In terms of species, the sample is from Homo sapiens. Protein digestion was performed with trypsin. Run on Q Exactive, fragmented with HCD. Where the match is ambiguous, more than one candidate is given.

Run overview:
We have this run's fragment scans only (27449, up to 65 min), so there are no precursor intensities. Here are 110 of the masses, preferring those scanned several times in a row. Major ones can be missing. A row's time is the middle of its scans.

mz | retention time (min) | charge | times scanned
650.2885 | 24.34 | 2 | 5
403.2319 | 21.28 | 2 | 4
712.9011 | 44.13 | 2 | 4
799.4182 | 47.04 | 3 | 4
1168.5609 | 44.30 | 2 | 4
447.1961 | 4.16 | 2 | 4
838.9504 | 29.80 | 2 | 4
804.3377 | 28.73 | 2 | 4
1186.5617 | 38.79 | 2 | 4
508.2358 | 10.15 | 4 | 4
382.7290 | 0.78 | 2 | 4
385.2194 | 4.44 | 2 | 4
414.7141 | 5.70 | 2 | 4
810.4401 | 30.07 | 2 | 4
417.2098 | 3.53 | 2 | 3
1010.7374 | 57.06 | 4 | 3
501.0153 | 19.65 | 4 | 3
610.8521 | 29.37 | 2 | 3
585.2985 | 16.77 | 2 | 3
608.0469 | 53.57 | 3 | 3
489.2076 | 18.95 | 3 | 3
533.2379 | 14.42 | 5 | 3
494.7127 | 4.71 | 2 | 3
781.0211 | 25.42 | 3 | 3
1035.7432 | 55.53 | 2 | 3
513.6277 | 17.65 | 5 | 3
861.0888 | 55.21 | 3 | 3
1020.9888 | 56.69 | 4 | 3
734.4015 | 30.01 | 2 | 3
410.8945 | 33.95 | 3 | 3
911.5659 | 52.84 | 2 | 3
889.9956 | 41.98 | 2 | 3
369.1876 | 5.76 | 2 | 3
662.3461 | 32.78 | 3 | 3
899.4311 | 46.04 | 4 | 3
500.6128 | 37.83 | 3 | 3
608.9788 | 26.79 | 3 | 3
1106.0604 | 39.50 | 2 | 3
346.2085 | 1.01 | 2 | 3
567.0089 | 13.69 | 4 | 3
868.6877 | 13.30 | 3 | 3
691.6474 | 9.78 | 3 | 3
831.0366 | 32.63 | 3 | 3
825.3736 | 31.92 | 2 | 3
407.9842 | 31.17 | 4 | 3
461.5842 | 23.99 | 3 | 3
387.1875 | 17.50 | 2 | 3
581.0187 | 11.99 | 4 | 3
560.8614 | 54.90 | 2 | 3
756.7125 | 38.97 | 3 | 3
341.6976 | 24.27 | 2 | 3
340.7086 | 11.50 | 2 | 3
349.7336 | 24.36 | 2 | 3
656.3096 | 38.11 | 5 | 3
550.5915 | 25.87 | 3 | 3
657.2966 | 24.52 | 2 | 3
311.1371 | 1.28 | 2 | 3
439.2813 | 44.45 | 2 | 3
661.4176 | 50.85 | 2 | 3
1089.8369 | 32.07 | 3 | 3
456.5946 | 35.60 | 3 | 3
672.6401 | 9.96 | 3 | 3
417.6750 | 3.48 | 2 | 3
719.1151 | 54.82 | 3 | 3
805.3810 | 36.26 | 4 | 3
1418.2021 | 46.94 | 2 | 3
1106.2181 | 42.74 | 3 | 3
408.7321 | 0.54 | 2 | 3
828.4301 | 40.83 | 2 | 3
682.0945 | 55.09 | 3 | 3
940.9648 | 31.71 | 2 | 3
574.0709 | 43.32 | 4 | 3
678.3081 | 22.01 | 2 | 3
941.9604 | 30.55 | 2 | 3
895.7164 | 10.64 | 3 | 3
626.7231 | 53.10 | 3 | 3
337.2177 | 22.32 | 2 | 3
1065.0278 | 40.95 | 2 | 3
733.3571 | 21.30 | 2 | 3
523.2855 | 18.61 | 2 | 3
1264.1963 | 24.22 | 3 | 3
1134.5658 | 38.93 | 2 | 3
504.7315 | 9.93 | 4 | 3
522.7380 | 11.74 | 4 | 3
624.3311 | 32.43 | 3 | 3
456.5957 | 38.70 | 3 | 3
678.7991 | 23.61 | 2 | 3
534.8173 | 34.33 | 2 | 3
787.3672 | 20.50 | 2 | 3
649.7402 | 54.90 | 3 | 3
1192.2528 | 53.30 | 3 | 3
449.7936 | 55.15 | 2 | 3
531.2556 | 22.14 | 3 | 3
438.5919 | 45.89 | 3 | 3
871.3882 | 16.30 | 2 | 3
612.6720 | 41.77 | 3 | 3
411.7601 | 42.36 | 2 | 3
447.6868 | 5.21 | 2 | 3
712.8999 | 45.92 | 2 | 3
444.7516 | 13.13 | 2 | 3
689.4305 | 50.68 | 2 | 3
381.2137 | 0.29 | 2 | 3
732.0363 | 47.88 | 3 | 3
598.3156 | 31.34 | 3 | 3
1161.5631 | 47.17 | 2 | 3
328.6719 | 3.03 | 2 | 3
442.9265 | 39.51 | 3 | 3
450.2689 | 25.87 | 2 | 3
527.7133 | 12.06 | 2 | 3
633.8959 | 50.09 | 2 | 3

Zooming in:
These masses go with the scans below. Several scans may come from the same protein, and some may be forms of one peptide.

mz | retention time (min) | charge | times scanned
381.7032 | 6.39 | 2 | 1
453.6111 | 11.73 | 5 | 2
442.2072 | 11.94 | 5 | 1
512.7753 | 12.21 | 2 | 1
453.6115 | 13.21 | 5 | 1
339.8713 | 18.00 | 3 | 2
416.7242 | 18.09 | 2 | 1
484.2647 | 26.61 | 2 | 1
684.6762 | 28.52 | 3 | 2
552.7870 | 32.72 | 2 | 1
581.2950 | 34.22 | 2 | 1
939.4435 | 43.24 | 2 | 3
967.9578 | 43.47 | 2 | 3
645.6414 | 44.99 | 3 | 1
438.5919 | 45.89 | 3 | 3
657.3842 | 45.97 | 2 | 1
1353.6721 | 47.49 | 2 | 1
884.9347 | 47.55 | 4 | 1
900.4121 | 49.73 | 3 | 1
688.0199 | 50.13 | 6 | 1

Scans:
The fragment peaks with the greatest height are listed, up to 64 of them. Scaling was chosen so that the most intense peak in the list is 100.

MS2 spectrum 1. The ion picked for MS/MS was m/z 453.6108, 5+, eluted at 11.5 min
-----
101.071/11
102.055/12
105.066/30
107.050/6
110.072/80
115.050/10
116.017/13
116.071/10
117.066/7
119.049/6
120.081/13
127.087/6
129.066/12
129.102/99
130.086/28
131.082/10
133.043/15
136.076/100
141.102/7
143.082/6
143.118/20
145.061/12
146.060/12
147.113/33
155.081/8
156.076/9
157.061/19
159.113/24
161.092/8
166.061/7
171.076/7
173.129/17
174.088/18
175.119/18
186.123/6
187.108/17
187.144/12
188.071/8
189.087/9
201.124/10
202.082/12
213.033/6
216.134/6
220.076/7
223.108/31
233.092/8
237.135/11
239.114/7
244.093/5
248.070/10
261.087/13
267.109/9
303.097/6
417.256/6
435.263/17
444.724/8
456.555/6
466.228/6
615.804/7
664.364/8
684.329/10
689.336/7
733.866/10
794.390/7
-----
Assigned peaks: 102.055 Imm-E, 110.072 Imm-H, 116.071 y2-NH3++, 129.102 y1-H2O, 130.086 y1-NH3, 133.043 Imm-C(cam), 136.076 Imm-Y, 147.113 y1, 174.088 a2, 202.082 b2, 456.555 y11+++, 466.228 y7++, 615.804 y10++, 684.329 y11++, 733.866 y12++, 794.390 y6
Likeliest peptide: NSYSC[Carbamidomethyl]SVVHEGLHNHH[Carbamidomethyl]TTK
Estimated confidence: 0.20
Other possibilities: NSYSC[Carbamidomethyl]SVVHEGLHNH[Carbamidomethyl]HTTK (0.20)

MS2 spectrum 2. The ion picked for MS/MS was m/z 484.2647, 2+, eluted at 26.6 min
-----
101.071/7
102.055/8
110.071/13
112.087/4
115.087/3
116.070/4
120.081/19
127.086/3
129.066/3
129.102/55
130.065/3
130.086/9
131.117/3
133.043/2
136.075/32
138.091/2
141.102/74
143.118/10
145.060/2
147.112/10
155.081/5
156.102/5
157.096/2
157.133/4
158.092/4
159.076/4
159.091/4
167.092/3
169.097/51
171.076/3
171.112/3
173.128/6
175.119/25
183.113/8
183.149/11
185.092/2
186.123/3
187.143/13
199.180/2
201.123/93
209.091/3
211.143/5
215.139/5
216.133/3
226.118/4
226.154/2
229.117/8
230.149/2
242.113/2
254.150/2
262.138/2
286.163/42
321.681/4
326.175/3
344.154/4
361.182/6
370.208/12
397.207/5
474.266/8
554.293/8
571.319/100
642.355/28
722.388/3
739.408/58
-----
Assigned peaks: 112.087 Imm-R-NH3, 141.102 internal PA-CO, 158.092 y1-NH3, 169.097 internal PA, 175.119 y1, 183.149 internal LP-CO, 201.123 a2, 211.143 internal LP, 229.117 b2, 286.163 y4++, 321.681 y5++, 344.154 y2-NH3, 361.182 y2, 370.208 y6++, 397.207 b4, 474.266 y3, 554.293 y4-NH3, 571.319 y4, 642.355 y5, 722.388 y6-NH3, 739.408 y6
Likeliest peptide: DLPAPIE[Carbamidomethyl]R
Estimated confidence: 0.90
Other possibilities: nothing close

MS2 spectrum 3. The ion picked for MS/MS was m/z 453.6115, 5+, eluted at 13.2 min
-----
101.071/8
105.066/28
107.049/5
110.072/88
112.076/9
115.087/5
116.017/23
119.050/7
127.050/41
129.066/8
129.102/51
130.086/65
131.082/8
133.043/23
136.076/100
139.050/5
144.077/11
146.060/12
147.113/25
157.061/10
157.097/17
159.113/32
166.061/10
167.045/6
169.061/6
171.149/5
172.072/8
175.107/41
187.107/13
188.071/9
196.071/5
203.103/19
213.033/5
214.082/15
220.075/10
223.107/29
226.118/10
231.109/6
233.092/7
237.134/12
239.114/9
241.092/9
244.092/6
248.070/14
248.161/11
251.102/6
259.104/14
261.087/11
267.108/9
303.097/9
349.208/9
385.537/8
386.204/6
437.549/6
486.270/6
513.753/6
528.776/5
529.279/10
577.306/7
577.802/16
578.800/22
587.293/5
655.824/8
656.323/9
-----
Assigned peaks: 110.072 Imm-H, 129.102 y1-H2O, 130.086 y1-NH3, 133.043 Imm-C(cam), 136.076 Imm-Y, 144.077 a1, 147.113 y1, 159.113 internal SV-CO, 172.072 b1, 175.107 y3++, 187.107 internal SV, 203.103 internal TT, 220.075 internal SC[Carbamidomethyl]-CO, 223.107 internal SY-CO, 231.109 a2, 233.092 internal SY-H2O, 237.134 internal VH, 239.114 internal HT, 241.092 b2-H2O, 248.070 internal SC[Carbamidomethyl], 248.161 y2, 251.102 internal SY, 259.104 b2, 267.108 internal HE, 349.208 y3, 437.549 y11+++, 486.270 y4, 587.293 y10++, 655.824 y11++, 656.323 y11++ iso1
Likeliest peptide: [Carbamidomethyl]-NSYSC[Carbamidomethyl]SVVHEGLHNHHTTK
Estimated confidence: 0.40
Other possibilities: nothing close

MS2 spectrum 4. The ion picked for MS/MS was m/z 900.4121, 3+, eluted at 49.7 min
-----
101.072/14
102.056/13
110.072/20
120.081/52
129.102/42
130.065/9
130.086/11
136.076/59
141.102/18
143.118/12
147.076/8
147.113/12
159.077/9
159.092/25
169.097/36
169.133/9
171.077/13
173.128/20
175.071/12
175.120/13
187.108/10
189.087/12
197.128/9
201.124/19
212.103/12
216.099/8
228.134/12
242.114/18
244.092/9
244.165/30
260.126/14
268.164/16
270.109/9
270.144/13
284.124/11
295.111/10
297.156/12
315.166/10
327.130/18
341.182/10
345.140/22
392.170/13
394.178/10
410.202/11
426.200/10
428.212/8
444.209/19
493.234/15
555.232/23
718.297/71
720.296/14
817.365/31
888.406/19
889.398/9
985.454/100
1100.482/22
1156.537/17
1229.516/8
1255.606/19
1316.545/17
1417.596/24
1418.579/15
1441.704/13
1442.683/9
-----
Assigned peaks: no ion series assigned
Likeliest peptide: not identified

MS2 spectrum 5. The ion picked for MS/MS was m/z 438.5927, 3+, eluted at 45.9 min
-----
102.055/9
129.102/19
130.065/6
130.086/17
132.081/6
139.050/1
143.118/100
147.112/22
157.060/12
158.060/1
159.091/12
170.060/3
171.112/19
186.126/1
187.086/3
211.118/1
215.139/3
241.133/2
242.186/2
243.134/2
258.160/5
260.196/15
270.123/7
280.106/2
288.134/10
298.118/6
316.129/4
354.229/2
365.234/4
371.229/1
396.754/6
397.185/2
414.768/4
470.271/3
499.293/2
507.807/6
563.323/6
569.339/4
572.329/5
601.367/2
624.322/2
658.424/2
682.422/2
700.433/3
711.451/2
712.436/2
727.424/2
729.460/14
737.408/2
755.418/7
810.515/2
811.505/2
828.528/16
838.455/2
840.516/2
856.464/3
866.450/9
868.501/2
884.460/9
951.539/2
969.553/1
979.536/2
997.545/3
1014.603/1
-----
Assigned peaks: 102.055 Imm-E, 129.102 y1-H2O, 130.086 y1-NH3, 143.118 a2, 147.112 y1, 159.091 Imm-W, 171.112 b2, 215.139 internal LE-CO, 242.186 y2-H2O, 243.134 internal LE, 260.196 y2, 288.134 internal EW-CO, 298.118 internal EW-H2O, 316.129 internal EW, 365.234 y6++, 414.768 y7++, 470.271 internal AEIR, 499.293 y8-NH3++, 507.807 y8++, 563.323 y9-H2O++, 572.329 y9++, 658.424 y5, 711.451 y6-H2O, 712.436 y6-NH3, 729.460 y6, 810.515 y7-H2O, 811.505 y7-NH3, 828.528 y7, 1014.603 y8
Likeliest peptide: GLEWVAEIRLK
Estimated confidence: 0.99
Other possibilities: nothing close

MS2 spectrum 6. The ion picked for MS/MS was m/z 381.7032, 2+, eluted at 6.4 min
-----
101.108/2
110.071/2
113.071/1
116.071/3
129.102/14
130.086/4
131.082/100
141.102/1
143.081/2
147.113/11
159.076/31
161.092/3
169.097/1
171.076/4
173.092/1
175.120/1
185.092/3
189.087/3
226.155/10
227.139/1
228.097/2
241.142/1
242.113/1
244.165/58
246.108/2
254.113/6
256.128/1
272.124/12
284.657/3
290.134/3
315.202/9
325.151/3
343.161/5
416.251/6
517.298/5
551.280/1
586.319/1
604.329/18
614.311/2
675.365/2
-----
Assigned peaks: 101.108 Imm-K, 129.102 y1-H2O, 130.086 y1-NH3, 131.082 a2, 141.102 internal AP-CO, 147.113 y1, 159.076 b2, 161.092 internal ST-CO, 169.097 internal AP, 171.076 internal ST-H2O, 173.092 internal TA, 189.087 internal ST, 226.155 y2-H2O, 227.139 y2-NH3, 228.097 b3-H2O, 244.165 y2, 246.108 b3, 272.124 internal STT-H2O, 290.134 internal STT, 315.202 y3, 416.251 y4, 517.298 y5, 586.319 y6-H2O, 604.329 y6, 675.365 y7
Likeliest peptide: SASTTAPK
Estimated confidence: 0.99
Other possibilities: nothing close
Source protein: WD repeat-containing protein 11 (WDR11, Q9BZH6)

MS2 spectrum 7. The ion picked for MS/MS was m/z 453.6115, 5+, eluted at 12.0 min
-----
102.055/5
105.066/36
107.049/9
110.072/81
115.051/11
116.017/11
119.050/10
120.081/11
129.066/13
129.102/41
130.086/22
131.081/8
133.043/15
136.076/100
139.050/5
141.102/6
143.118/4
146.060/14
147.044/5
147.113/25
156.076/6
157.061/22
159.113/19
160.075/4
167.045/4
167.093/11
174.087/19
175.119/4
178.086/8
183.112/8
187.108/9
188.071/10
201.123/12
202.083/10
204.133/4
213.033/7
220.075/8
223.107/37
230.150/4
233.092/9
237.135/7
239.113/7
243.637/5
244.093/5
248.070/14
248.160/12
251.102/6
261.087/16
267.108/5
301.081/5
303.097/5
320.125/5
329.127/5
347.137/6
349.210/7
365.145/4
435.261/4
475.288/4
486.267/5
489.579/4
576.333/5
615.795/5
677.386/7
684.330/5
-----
Assigned peaks: 102.055 Imm-E, 110.072 Imm-H, 129.102 y1-H2O, 130.086 y1-NH3, 133.043 Imm-C(cam), 136.076 Imm-Y, 147.113 y1, 174.087 a2, 202.083 b2, 230.150 y2-H2O, 243.637 y4++, 248.160 y2, 347.137 b3-H2O, 349.210 y3, 365.145 b3, 486.267 y4, 489.579 y12+++, 684.330 y11++
Likeliest peptide: NSYSC[Carbamidomethyl]SVVHEGLH[Carbamidomethyl]NHHTTK
Estimated confidence: 0.30
Other possibilities: NSYSC[Carbamidomethyl]SVVHEGLHNH[Carbamidomethyl]HTTK (0.30); NSYSC[Carbamidomethyl]SVVH[Carbamidomethyl]EGLHNHHTTK (0.05); NSYSC[Carbamidomethyl]SVVHE[Carbamidomethyl]GLHNHHTTK (0.05)

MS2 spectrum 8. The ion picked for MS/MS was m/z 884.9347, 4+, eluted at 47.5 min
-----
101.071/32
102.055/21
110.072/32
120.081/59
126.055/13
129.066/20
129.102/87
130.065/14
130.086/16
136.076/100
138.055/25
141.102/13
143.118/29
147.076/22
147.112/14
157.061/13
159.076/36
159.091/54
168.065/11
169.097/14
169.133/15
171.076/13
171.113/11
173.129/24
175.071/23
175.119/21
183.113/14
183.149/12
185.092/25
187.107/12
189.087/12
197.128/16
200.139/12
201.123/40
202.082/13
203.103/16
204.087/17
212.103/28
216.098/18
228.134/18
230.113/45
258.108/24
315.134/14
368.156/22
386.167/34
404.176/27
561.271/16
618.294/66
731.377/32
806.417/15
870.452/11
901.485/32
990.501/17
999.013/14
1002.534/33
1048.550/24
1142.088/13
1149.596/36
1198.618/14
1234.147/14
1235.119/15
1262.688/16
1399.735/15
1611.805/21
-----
Assigned peaks: 101.071 Imm-Q, 102.055 Imm-E, 110.072 Imm-H, 120.081 Imm-F, 129.066 internal GA, 136.076 Imm-Y, 143.118 internal AV-CO, 147.076 a2, 157.061 b2-H2O, 159.076 internal TG, 159.091 Imm-W, 171.076 internal ST-H2O, 171.113 internal AV, 173.129 internal VT-CO, 175.071 b2, 175.119 y1, 183.113 internal VT-H2O, 185.092 internal TT-H2O, 189.087 internal ST, 200.139 internal VQ-CO, 201.123 internal VT, 202.082 internal SN, 203.103 internal TT, 212.103 internal TGA-H2O, 216.098 internal TN, 228.134 internal VQ, 230.113 internal TGA, 258.108 b3-H2O, 315.134 b4-H2O, 386.167 b5-H2O, 404.176 b5, 561.271 y5, 618.294 y6, 731.377 y7, 806.417 y15++, 870.452 y16++, 901.485 y9, 990.501 y18-NH3++, 999.013 y18++, 1002.534 y10, 1048.550 y19++, 1149.596 y11, 1198.618 y21++, 1234.147 y22++, 1262.688 y12, 1399.735 y13, 1611.805 y15
Likeliest peptide: SSTGAVTTSNYANWVQEKPDHLFTGLIGGTNNR with an M+1 precursor
Estimated confidence: 0.75
Other possibilities: SSTGAVTTSN[Deamidated]YANWVQEKPDHLFTGLIGGTNNR (0.10)

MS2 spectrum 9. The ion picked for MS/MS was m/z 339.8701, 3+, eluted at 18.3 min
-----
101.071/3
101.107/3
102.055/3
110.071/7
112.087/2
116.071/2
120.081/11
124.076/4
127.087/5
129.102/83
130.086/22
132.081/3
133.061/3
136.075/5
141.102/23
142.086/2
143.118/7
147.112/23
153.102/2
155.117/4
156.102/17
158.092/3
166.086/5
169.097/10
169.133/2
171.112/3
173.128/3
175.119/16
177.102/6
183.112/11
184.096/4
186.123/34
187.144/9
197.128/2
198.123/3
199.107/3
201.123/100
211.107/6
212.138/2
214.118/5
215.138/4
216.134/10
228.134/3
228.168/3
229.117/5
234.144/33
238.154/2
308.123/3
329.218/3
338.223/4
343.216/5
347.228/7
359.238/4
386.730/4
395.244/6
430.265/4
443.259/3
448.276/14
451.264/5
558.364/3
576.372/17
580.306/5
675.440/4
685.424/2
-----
Assigned peaks: 101.107 Imm-K, 129.102 y1-H2O, 130.086 y1-NH3, 147.112 y1, 211.107 b2-NH3, 216.134 y2-H2O, 228.134 b2, 234.144 y2, 329.218 y3-H2O, 347.228 y3, 386.730 y7-NH3++, 430.265 y4-H2O, 443.259 y8-H2O++, 448.276 y4
Likeliest peptide: LNILDTLSK with an M+1 precursor
Estimated confidence: 0.95
Other possibilities: nothing close
Source protein: 26S proteasome non-ATPase regulatory subunit 2 (PSMD2, Q13200)

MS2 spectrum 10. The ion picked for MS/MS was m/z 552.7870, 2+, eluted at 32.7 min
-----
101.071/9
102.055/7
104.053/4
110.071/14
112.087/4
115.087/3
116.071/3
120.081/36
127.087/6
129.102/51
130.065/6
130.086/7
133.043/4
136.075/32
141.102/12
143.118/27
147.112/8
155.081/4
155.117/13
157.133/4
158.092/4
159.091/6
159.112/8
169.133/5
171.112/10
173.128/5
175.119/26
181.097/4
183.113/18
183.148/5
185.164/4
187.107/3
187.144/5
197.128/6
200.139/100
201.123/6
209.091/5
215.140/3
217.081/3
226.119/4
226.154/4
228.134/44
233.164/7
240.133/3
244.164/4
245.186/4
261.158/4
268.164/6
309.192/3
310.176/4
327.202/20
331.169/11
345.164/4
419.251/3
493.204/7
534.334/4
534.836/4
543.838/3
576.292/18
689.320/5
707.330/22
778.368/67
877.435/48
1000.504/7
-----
Assigned peaks: 104.053 Imm-M, 112.087 Imm-R-NH3, 133.043 Imm-C(cam), 143.118 internal VA-CO, 158.092 y1-NH3, 171.112 internal VA, 175.119 y1, 200.139 a2, 228.134 b2, 309.192 b3-H2O, 310.176 b3-NH3, 327.202 b3, 576.292 y5, 707.330 y6, 778.368 y7, 877.435 y8
Likeliest peptide: NLVAMGC[Carbamidomethyl]LAR
Estimated confidence: 0.99
Other possibilities: nothing close

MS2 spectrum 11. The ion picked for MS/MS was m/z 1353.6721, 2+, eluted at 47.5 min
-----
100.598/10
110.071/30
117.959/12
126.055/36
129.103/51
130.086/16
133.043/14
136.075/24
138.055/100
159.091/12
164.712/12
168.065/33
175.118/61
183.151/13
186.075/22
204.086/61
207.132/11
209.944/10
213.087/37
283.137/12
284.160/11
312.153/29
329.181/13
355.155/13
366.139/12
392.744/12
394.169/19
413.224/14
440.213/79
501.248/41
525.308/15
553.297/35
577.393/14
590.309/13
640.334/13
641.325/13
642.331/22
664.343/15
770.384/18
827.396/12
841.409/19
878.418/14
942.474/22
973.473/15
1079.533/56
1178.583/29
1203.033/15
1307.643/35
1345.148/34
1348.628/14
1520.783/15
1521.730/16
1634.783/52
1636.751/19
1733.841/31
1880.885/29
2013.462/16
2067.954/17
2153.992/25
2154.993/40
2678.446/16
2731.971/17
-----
Assigned peaks: 110.071 Imm-H, 159.091 Imm-W, 175.118 y1, 213.087 b2, 284.160 a3, 312.153 b3, 329.181 internal QIS, 413.224 y3, 440.213 b4, 553.297 b5, 640.334 b6, 642.331 y5, 770.384 y6, 942.474 y8, 973.473 b8, 1079.533 y9, 1178.583 y10, 1307.643 y11, 1345.148 precursor-NH3++, 1634.783 y14, 1733.841 y15
Likeliest peptide: PDVQISWFVNNVEVHTAQTQTHR
Estimated confidence: 0.99
Other possibilities: nothing close

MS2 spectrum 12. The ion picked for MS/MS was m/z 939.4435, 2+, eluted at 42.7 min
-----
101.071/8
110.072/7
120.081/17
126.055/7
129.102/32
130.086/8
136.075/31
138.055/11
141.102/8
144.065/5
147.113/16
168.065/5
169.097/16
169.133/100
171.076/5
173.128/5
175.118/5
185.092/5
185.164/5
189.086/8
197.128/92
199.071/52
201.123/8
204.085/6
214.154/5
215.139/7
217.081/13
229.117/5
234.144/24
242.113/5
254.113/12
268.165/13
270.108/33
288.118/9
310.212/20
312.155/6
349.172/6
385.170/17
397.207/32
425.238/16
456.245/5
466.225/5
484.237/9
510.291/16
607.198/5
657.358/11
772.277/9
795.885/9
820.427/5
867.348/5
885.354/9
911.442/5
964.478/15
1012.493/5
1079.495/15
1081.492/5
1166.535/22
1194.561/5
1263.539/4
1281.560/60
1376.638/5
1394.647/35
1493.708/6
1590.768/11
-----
Assigned peaks: 120.081 Imm-F, 129.102 y1-H2O, 130.086 y1-NH3, 136.075 Imm-Y, 141.102 internal AP-CO, 147.113 y1, 169.097 internal AP, 169.133 internal PV-CO, 189.086 a2, 197.128 internal PV, 199.071 b2-H2O, 201.123 internal LD-CO, 217.081 b2, 229.117 internal LD, 234.144 y2, 268.165 internal APV, 270.108 b3-H2O, 288.118 b3, 310.212 internal PVL, 385.170 b4, 397.207 y3, 425.238 internal PVLD, 456.245 a5, 466.225 b5-H2O, 484.237 b5, 510.291 y4, 657.358 y5, 795.885 y14++, 820.427 y6, 964.478 y8, 1079.495 y9, 1166.535 y10, 1263.539 y11-H2O, 1281.560 y11, 1376.638 y12-H2O, 1394.647 y12, 1493.708 y13, 1590.768 y14
Likeliest peptide: DTAPVLDSDGSYFIYSK
Estimated confidence: 0.99
Other possibilities: nothing close

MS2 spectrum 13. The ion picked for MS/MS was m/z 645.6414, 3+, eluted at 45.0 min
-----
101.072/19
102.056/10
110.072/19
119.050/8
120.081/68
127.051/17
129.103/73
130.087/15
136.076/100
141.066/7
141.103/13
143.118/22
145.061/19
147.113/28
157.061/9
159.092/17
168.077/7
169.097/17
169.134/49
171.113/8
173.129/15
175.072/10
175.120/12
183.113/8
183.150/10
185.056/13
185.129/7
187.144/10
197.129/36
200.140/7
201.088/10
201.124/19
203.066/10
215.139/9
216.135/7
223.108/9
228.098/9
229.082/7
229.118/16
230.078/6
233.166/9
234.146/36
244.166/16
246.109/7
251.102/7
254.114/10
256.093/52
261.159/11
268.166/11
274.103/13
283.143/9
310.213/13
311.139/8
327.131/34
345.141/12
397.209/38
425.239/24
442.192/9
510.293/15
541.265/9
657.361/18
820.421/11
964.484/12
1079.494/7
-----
Relative to scan 12, this peptide measures about 57.03 Da heavier. The peaks in common include that scan's y1, y2, y3, y4, y5, y6, y8 and y9. Shifted by that mass: scan 12's b2 to 274.103, b3 to 345.141, b4 to 442.192, b5 to 541.265.
Assigned peaks: 120.081 Imm-F, 129.103 y1-H2O, 130.087 y1-NH3, 136.076 Imm-Y, 141.103 internal AP-CO, 145.061 a1, 147.113 y1, 169.097 internal AP, 169.134 internal PV-CO, 175.072 internal DS-CO, 185.056 internal DS-H2O, 197.129 internal PV, 201.124 internal LD-CO, 203.066 internal DS, 216.135 y2-H2O, 223.108 internal SY-CO, 229.118 internal LD, 233.166 internal FI-CO, 234.146 y2, 246.109 a2, 251.102 internal SY, 256.093 b2-H2O, 261.159 internal FI, 268.166 internal APV, 274.103 b2, 283.143 internal YF-CO, 310.213 internal PVL, 311.139 internal YF, 327.131 b3-H2O, 345.141 b3, 397.209 y3, 425.239 internal PVLD, 442.192 b4, 510.293 y4, 541.265 b5, 657.361 y5, 820.421 y6, 964.484 y8, 1079.494 y9
Likeliest peptide: [Carbamidomethyl]-DTAPVLDSDGSYFIYSK
Estimated confidence: 0.70
Other possibilities: nothing close

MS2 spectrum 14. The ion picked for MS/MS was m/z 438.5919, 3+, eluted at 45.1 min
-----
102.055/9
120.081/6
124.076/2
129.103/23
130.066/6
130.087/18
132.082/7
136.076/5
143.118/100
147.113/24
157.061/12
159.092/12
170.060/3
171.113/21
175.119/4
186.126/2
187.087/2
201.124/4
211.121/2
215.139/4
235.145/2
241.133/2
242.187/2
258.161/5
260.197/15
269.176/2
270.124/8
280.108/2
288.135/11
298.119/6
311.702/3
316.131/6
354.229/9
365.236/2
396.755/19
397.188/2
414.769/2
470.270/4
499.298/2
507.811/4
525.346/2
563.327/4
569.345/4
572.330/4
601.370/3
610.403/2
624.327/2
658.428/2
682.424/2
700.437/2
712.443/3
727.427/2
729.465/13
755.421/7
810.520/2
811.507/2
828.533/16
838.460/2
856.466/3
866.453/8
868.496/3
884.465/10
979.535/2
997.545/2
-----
The same precursor as scan 5. The peaks in common include scan 5's y2, y5, y6, y6++, y7, y7++, y8++ and y9++.
Assigned peaks: 102.055 Imm-E, 129.103 y1-H2O, 130.087 y1-NH3, 143.118 a2, 147.113 y1, 159.092 Imm-W, 171.113 b2, 242.187 y2-H2O, 260.197 y2, 288.135 internal EW-CO, 298.119 internal EW-H2O, 316.131 internal EW, 365.236 y6++, 414.769 y7++, 470.270 internal AEIR, 499.298 y8-NH3++, 507.811 y8++, 563.327 y9-H2O++, 572.330 y9++, 658.428 y5, 712.443 y6-NH3, 729.465 y6, 810.520 y7-H2O, 811.507 y7-NH3, 828.533 y7
Likeliest peptide: GLEWVAEIRLK
Estimated confidence: 0.99
Other possibilities: nothing close

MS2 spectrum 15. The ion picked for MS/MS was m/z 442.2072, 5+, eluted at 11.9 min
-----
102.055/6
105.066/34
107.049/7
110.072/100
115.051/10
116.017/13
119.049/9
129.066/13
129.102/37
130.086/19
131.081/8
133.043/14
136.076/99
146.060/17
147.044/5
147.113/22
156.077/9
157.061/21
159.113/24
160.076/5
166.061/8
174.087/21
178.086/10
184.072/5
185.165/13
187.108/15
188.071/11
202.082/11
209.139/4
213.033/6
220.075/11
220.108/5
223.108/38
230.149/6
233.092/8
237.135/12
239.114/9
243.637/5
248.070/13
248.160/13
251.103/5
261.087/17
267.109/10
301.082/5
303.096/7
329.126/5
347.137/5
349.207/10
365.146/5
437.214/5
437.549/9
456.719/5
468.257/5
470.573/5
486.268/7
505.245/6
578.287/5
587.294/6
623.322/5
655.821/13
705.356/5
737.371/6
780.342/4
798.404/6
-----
Assigned peaks: 102.055 Imm-E, 110.072 Imm-H, 129.102 y1-H2O, 130.086 y1-NH3, 133.043 Imm-C(cam), 136.076 Imm-Y, 147.113 y1, 159.113 internal SV-CO, 174.087 a2, 184.072 b2-H2O, 187.108 internal SV, 202.082 b2, 209.139 internal VH-CO, 220.075 internal SC[Carbamidomethyl]-CO, 223.108 internal SY-CO, 230.149 y2-H2O, 233.092 internal SY-H2O, 237.135 internal VH, 239.114 internal HT, 243.637 y4++, 248.070 internal SC[Carbamidomethyl], 248.160 y2, 251.103 internal SY, 267.109 internal HE, 347.137 b3-H2O, 349.207 y3, 365.146 b3, 437.214 internal HEGL, 437.549 y11+++, 468.257 y4-H2O, 470.573 y12+++, 486.268 y4, 578.287 y10-H2O++, 587.294 y10++, 623.322 y5, 655.821 y11++, 705.356 y12++, 737.371 y6, 798.404 y14++
Likeliest peptide: NSYSC[Carbamidomethyl]SVVHEGLHNHHTTK
Estimated confidence: 0.99
Other possibilities: nothing close

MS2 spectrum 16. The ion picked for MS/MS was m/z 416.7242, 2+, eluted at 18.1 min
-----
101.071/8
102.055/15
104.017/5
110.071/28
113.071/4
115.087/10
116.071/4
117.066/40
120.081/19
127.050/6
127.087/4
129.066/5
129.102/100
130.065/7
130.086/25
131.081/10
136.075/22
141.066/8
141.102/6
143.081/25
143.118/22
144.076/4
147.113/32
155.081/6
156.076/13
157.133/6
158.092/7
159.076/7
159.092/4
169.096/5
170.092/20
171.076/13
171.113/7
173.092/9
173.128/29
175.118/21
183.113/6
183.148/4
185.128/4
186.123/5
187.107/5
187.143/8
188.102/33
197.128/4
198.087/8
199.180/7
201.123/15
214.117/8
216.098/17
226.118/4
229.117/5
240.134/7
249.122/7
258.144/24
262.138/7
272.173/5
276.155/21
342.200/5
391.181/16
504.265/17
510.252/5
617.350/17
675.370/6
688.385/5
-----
Assigned peaks: 102.055 Imm-E, 117.066 a1, 129.102 y1-H2O, 130.086 y1-NH3, 147.113 y1, 188.102 a2, 198.087 b2-H2O, 216.098 b2, 258.144 y2-H2O, 276.155 y2, 342.200 internal LLD, 391.181 y3, 504.265 y4, 617.350 y5, 688.385 y6
Likeliest peptide: [Carbamidomethyl]-SALLDEK
Estimated confidence: 0.85
Other possibilities: nothing close
Source protein: Myosin-10 (MYH10, P35580) (or a close relative)

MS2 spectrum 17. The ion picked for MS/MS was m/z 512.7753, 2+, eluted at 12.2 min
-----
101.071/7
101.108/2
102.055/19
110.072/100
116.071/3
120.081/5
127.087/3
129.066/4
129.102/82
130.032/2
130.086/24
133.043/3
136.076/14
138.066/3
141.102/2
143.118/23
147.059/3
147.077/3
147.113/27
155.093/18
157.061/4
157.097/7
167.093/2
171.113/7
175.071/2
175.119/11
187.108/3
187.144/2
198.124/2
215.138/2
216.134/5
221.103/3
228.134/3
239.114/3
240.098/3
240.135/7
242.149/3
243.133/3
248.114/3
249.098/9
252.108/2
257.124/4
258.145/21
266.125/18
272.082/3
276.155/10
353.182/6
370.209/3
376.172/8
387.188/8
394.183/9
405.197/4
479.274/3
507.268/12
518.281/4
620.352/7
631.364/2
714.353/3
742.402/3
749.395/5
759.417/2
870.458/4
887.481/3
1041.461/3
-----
Assigned peaks: 101.071 Imm-Q, 101.108 Imm-K, 102.055 Imm-E, 110.072 Imm-H, 129.102 y1-H2O, 130.086 y1-NH3, 147.113 y1, 215.138 internal LE-CO, 242.149 internal QL, 243.133 internal LE, 248.114 b2-H2O, 249.098 b2-NH3, 257.124 internal QQ, 258.145 y2-H2O, 266.125 b2, 276.155 y2, 370.209 internal QQL, 376.172 b3-H2O, 387.188 y3-H2O, 394.183 b3, 405.197 y3, 479.274 a4, 507.268 b4, 518.281 y4, 620.352 b5, 631.364 y5, 742.402 y6-NH3, 749.395 b6, 759.417 y6, 870.458 y7-NH3, 887.481 y7
Likeliest peptide: HQQLLEEK
Estimated confidence: 0.99
Other possibilities: nothing close
Source protein: Myosin-10 (MYH10, P35580)

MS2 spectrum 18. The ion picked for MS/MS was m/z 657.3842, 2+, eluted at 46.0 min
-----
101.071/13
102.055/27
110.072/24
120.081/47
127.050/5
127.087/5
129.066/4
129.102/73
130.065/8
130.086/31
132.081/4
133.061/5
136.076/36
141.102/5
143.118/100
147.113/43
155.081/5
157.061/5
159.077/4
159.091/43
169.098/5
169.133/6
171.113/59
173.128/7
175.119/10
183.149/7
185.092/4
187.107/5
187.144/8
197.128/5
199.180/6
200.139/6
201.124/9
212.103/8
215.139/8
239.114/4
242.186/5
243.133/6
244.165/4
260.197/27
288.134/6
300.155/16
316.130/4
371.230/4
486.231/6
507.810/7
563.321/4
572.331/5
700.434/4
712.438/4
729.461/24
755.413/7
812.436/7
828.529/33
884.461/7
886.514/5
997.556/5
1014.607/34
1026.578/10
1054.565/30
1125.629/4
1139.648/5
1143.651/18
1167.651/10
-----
Same neutral mass as scan 14, at another charge. The peaks in common include that scan's b2, y1, y2, y6, y7, y8++ and y9++.
Assigned peaks: 102.055 Imm-E, 129.102 y1-H2O, 130.086 y1-NH3, 143.118 a2, 147.113 y1, 159.091 Imm-W, 171.113 b2, 215.139 internal LE-CO, 242.186 y2-H2O, 243.133 internal LE, 260.197 y2, 288.134 internal EW-CO, 300.155 b3, 316.130 internal EW, 486.231 b4, 507.810 y8++, 563.321 y9-H2O++, 572.331 y9++, 712.438 y6-NH3, 729.461 y6, 828.529 y7, 1014.607 y8, 1026.578 a9, 1054.565 b9, 1143.651 y9, 1167.651 b10
Likeliest peptide: GLEWVAEIRLK
Estimated confidence: 0.99
Other possibilities: nothing close

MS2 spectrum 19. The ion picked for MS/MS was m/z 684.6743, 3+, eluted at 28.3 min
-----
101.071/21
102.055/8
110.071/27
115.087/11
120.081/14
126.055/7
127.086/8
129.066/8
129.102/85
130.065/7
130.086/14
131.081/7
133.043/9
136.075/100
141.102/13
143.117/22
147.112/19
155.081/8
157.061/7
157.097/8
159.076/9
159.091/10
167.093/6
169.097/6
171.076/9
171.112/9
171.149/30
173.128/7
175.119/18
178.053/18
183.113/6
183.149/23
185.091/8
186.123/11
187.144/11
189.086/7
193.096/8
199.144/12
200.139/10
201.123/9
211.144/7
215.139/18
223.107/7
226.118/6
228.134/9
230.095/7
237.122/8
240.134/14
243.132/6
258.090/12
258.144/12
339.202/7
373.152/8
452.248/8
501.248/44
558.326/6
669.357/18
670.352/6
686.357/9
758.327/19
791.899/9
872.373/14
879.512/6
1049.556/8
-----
Assigned peaks: 102.055 Imm-E, 129.102 y1-H2O, 130.086 y1-NH3, 133.043 Imm-C(cam), 141.102 b2-H2O++, 147.112 y1, 186.123 b1, 501.248 y4, 669.357 b6, 758.327 y6, 872.373 y7, 1049.556 b10-H2O
Likeliest peptide: [Carbamidomethyl]-KLEPSGPISTINPC[Carbamidomethyl]PPC[Carbamidomethyl]K
Estimated confidence: 0.30
Other possibilities: K[Carbamidomethyl]LEPSGPISTINPC[Carbamidomethyl]PPC[Carbamidomethyl]K (0.05)

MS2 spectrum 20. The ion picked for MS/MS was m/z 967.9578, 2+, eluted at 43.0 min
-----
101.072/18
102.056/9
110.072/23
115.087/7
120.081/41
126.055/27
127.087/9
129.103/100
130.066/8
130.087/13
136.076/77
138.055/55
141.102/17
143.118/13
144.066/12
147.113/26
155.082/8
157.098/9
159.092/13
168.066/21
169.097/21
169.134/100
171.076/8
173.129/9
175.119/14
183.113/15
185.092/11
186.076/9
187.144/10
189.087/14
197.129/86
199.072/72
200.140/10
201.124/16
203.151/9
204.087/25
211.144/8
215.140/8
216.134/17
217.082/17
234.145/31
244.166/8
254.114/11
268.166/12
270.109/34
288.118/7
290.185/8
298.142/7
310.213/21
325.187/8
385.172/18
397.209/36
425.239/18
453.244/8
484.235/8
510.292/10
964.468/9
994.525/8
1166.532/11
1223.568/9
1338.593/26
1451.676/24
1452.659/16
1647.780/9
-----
Assigned peaks: 120.081 Imm-F, 129.103 y1-H2O, 130.087 y1-NH3, 136.076 Imm-Y, 147.113 y1, 189.087 a2, 199.072 b2-H2O, 216.134 y2-H2O, 217.082 b2, 234.145 y2, 268.166 internal APV, 270.109 b3-H2O, 288.118 b3, 310.213 internal PVL, 385.172 b4, 397.209 y3, 484.235 b5, 510.292 y4, 964.468 y8, 1166.532 y10, 1338.593 y11, 1451.676 y12, 1647.780 y14
Likeliest peptide: DTAPVLD[Carbamidomethyl]SDGSYFIYSK
Estimated confidence: 0.40
Other possibilities: DTAPVLDSD[Carbamidomethyl]GSYFIYSK (0.30)

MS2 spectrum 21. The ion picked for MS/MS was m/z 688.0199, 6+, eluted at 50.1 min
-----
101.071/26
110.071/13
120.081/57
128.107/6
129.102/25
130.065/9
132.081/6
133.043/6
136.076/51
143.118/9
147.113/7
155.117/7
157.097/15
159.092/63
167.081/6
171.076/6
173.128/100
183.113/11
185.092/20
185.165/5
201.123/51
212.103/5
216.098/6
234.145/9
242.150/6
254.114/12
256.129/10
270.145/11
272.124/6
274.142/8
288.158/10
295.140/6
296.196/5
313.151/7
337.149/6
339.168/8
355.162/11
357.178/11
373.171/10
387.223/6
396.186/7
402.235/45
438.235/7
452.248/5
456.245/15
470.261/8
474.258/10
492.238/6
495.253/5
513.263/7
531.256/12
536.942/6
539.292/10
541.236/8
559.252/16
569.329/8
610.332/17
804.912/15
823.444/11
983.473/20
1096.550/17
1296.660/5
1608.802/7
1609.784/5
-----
Assigned peaks: 101.071 Imm-Q, 110.071 Imm-H, 120.081 Imm-F, 129.102 y1-H2O, 133.043 Imm-C(cam), 136.076 Imm-Y, 147.113 y1, 157.097 internal PS-CO, 159.092 Imm-W, 167.081 internal PS-H2O, 173.128 a2, 183.113 b2-H2O, 185.092 internal PS, 201.123 b2, 216.098 internal QS, 234.145 y2, 242.150 internal LQ, 254.114 internal PSS-H2O, 256.129 internal PAS, 270.145 b3-H2O, 272.124 internal PSS, 288.158 b3, 295.140 internal PSQ-H2O, 313.151 internal PSQ, 357.178 b4-H2O, 373.171 internal PSST, 387.223 internal SSVL, 402.235 y4, 456.245 b5-H2O, 474.258 b5, 492.238 y9++, 513.263 internal PSQTV, 536.942 y15+++, 539.292 y5, 559.252 internal PSSTW, 569.329 b6-H2O, 610.332 y6, 804.912 y15++, 823.444 y8, 983.473 y9, 1096.550 y10, 1296.660 y12, 1608.802 y15
Likeliest peptide: TVSSVLQSGFYSLSSLVTVPSSTWPSQTVIC[Carbamidomethyl]NVAHPASK with an M+1 precursor
Estimated confidence: 0.85
Other possibilities: nothing close

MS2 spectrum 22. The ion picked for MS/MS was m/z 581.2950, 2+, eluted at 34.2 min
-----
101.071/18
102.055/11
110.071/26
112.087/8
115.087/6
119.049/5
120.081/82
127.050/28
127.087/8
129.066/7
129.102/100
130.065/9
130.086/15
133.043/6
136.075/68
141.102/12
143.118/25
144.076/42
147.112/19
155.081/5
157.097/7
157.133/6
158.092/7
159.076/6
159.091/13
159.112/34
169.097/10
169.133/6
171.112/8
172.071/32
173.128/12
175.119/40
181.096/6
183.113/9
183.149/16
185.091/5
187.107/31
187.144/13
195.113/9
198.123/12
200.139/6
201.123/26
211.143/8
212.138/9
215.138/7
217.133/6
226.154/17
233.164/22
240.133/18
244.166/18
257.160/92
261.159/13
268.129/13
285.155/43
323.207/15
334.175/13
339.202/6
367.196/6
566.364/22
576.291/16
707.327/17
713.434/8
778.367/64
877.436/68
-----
Compared with scan 10, the neutral mass is about 57.02 Da heavier. Recurring here: that scan's y1, y5, y6, y7 and y8. Moved by the same mass: that scan's b2 to 285.155.
Assigned peaks: 112.087 Imm-R-NH3, 133.043 Imm-C(cam), 144.076 a1, 158.092 y1-NH3, 172.071 b1, 175.119 y1, 257.160 a2, 268.129 b2-NH3, 285.155 b2, 367.196 b3-NH3, 576.291 y5, 707.327 y6, 778.367 y7, 877.436 y8
Likeliest peptide: [Carbamidomethyl]-NLVAMGC[Carbamidomethyl]LAR
Estimated confidence: 0.75
Other possibilities: nothing close

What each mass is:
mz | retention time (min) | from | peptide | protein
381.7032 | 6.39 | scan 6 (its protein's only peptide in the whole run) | SASTTAPK | WDR11 (rests on one peptide)
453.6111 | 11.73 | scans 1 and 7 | NSYSC[Carbamidomethyl]SVVHEGLH[Carbamidomethyl]NHHTTK (only a guess) | -
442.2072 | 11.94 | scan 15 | NSYSC[Carbamidomethyl]SVVHEGLHNHHTTK | -
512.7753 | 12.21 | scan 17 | HQQLLEEK | MYH10
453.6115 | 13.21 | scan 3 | [Carbamidomethyl]-NSYSC[Carbamidomethyl]SVVHEGLHNHHTTK (only a guess) | -
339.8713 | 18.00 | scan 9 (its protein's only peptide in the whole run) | LNILDTLSK with an M+1 precursor | PSMD2 (rests on one peptide)
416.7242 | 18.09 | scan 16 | [Carbamidomethyl]-SALLDEK | MYH10 (or a close relative)
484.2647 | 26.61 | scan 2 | DLPAPIE[Carbamidomethyl]R | -
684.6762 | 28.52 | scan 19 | [Carbamidomethyl]-KLEPSGPISTINPC[Carbamidomethyl]PPC[Carbamidomethyl]K (only a guess) | -
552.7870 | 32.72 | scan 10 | NLVAMGC[Carbamidomethyl]LAR | -
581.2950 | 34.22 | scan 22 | [Carbamidomethyl]-NLVAMGC[Carbamidomethyl]LAR (uncertain) | -
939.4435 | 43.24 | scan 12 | DTAPVLDSDGSYFIYSK | -
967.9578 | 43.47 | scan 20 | DTAPVLD[Carbamidomethyl]SDGSYFIYSK (only a guess) | -
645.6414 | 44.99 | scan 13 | [Carbamidomethyl]-DTAPVLDSDGSYFIYSK (uncertain) | -
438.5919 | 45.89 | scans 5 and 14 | GLEWVAEIRLK | -
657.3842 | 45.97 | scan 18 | GLEWVAEIRLK | -
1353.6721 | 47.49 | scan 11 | PDVQISWFVNNVEVHTAQTQTHR | -
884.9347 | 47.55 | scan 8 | SSTGAVTTSNYANWVQEKPDHLFTGLIGGTNNR with an M+1 precursor (uncertain) | -
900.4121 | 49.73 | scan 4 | unknown | -
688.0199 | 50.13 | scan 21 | TVSSVLQSGFYSLSSLVTVPSSTWPSQTVIC[Carbamidomethyl]NVAHPASK with an M+1 precursor | -

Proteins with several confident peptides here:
- Scans 16 and 17: 2 peptides of Myosin-10 (MYH10, P35580). These scans cover residues 882-889 and 1725-1731 of its 1976 residues. 1 of the peptides could also come from a close relative.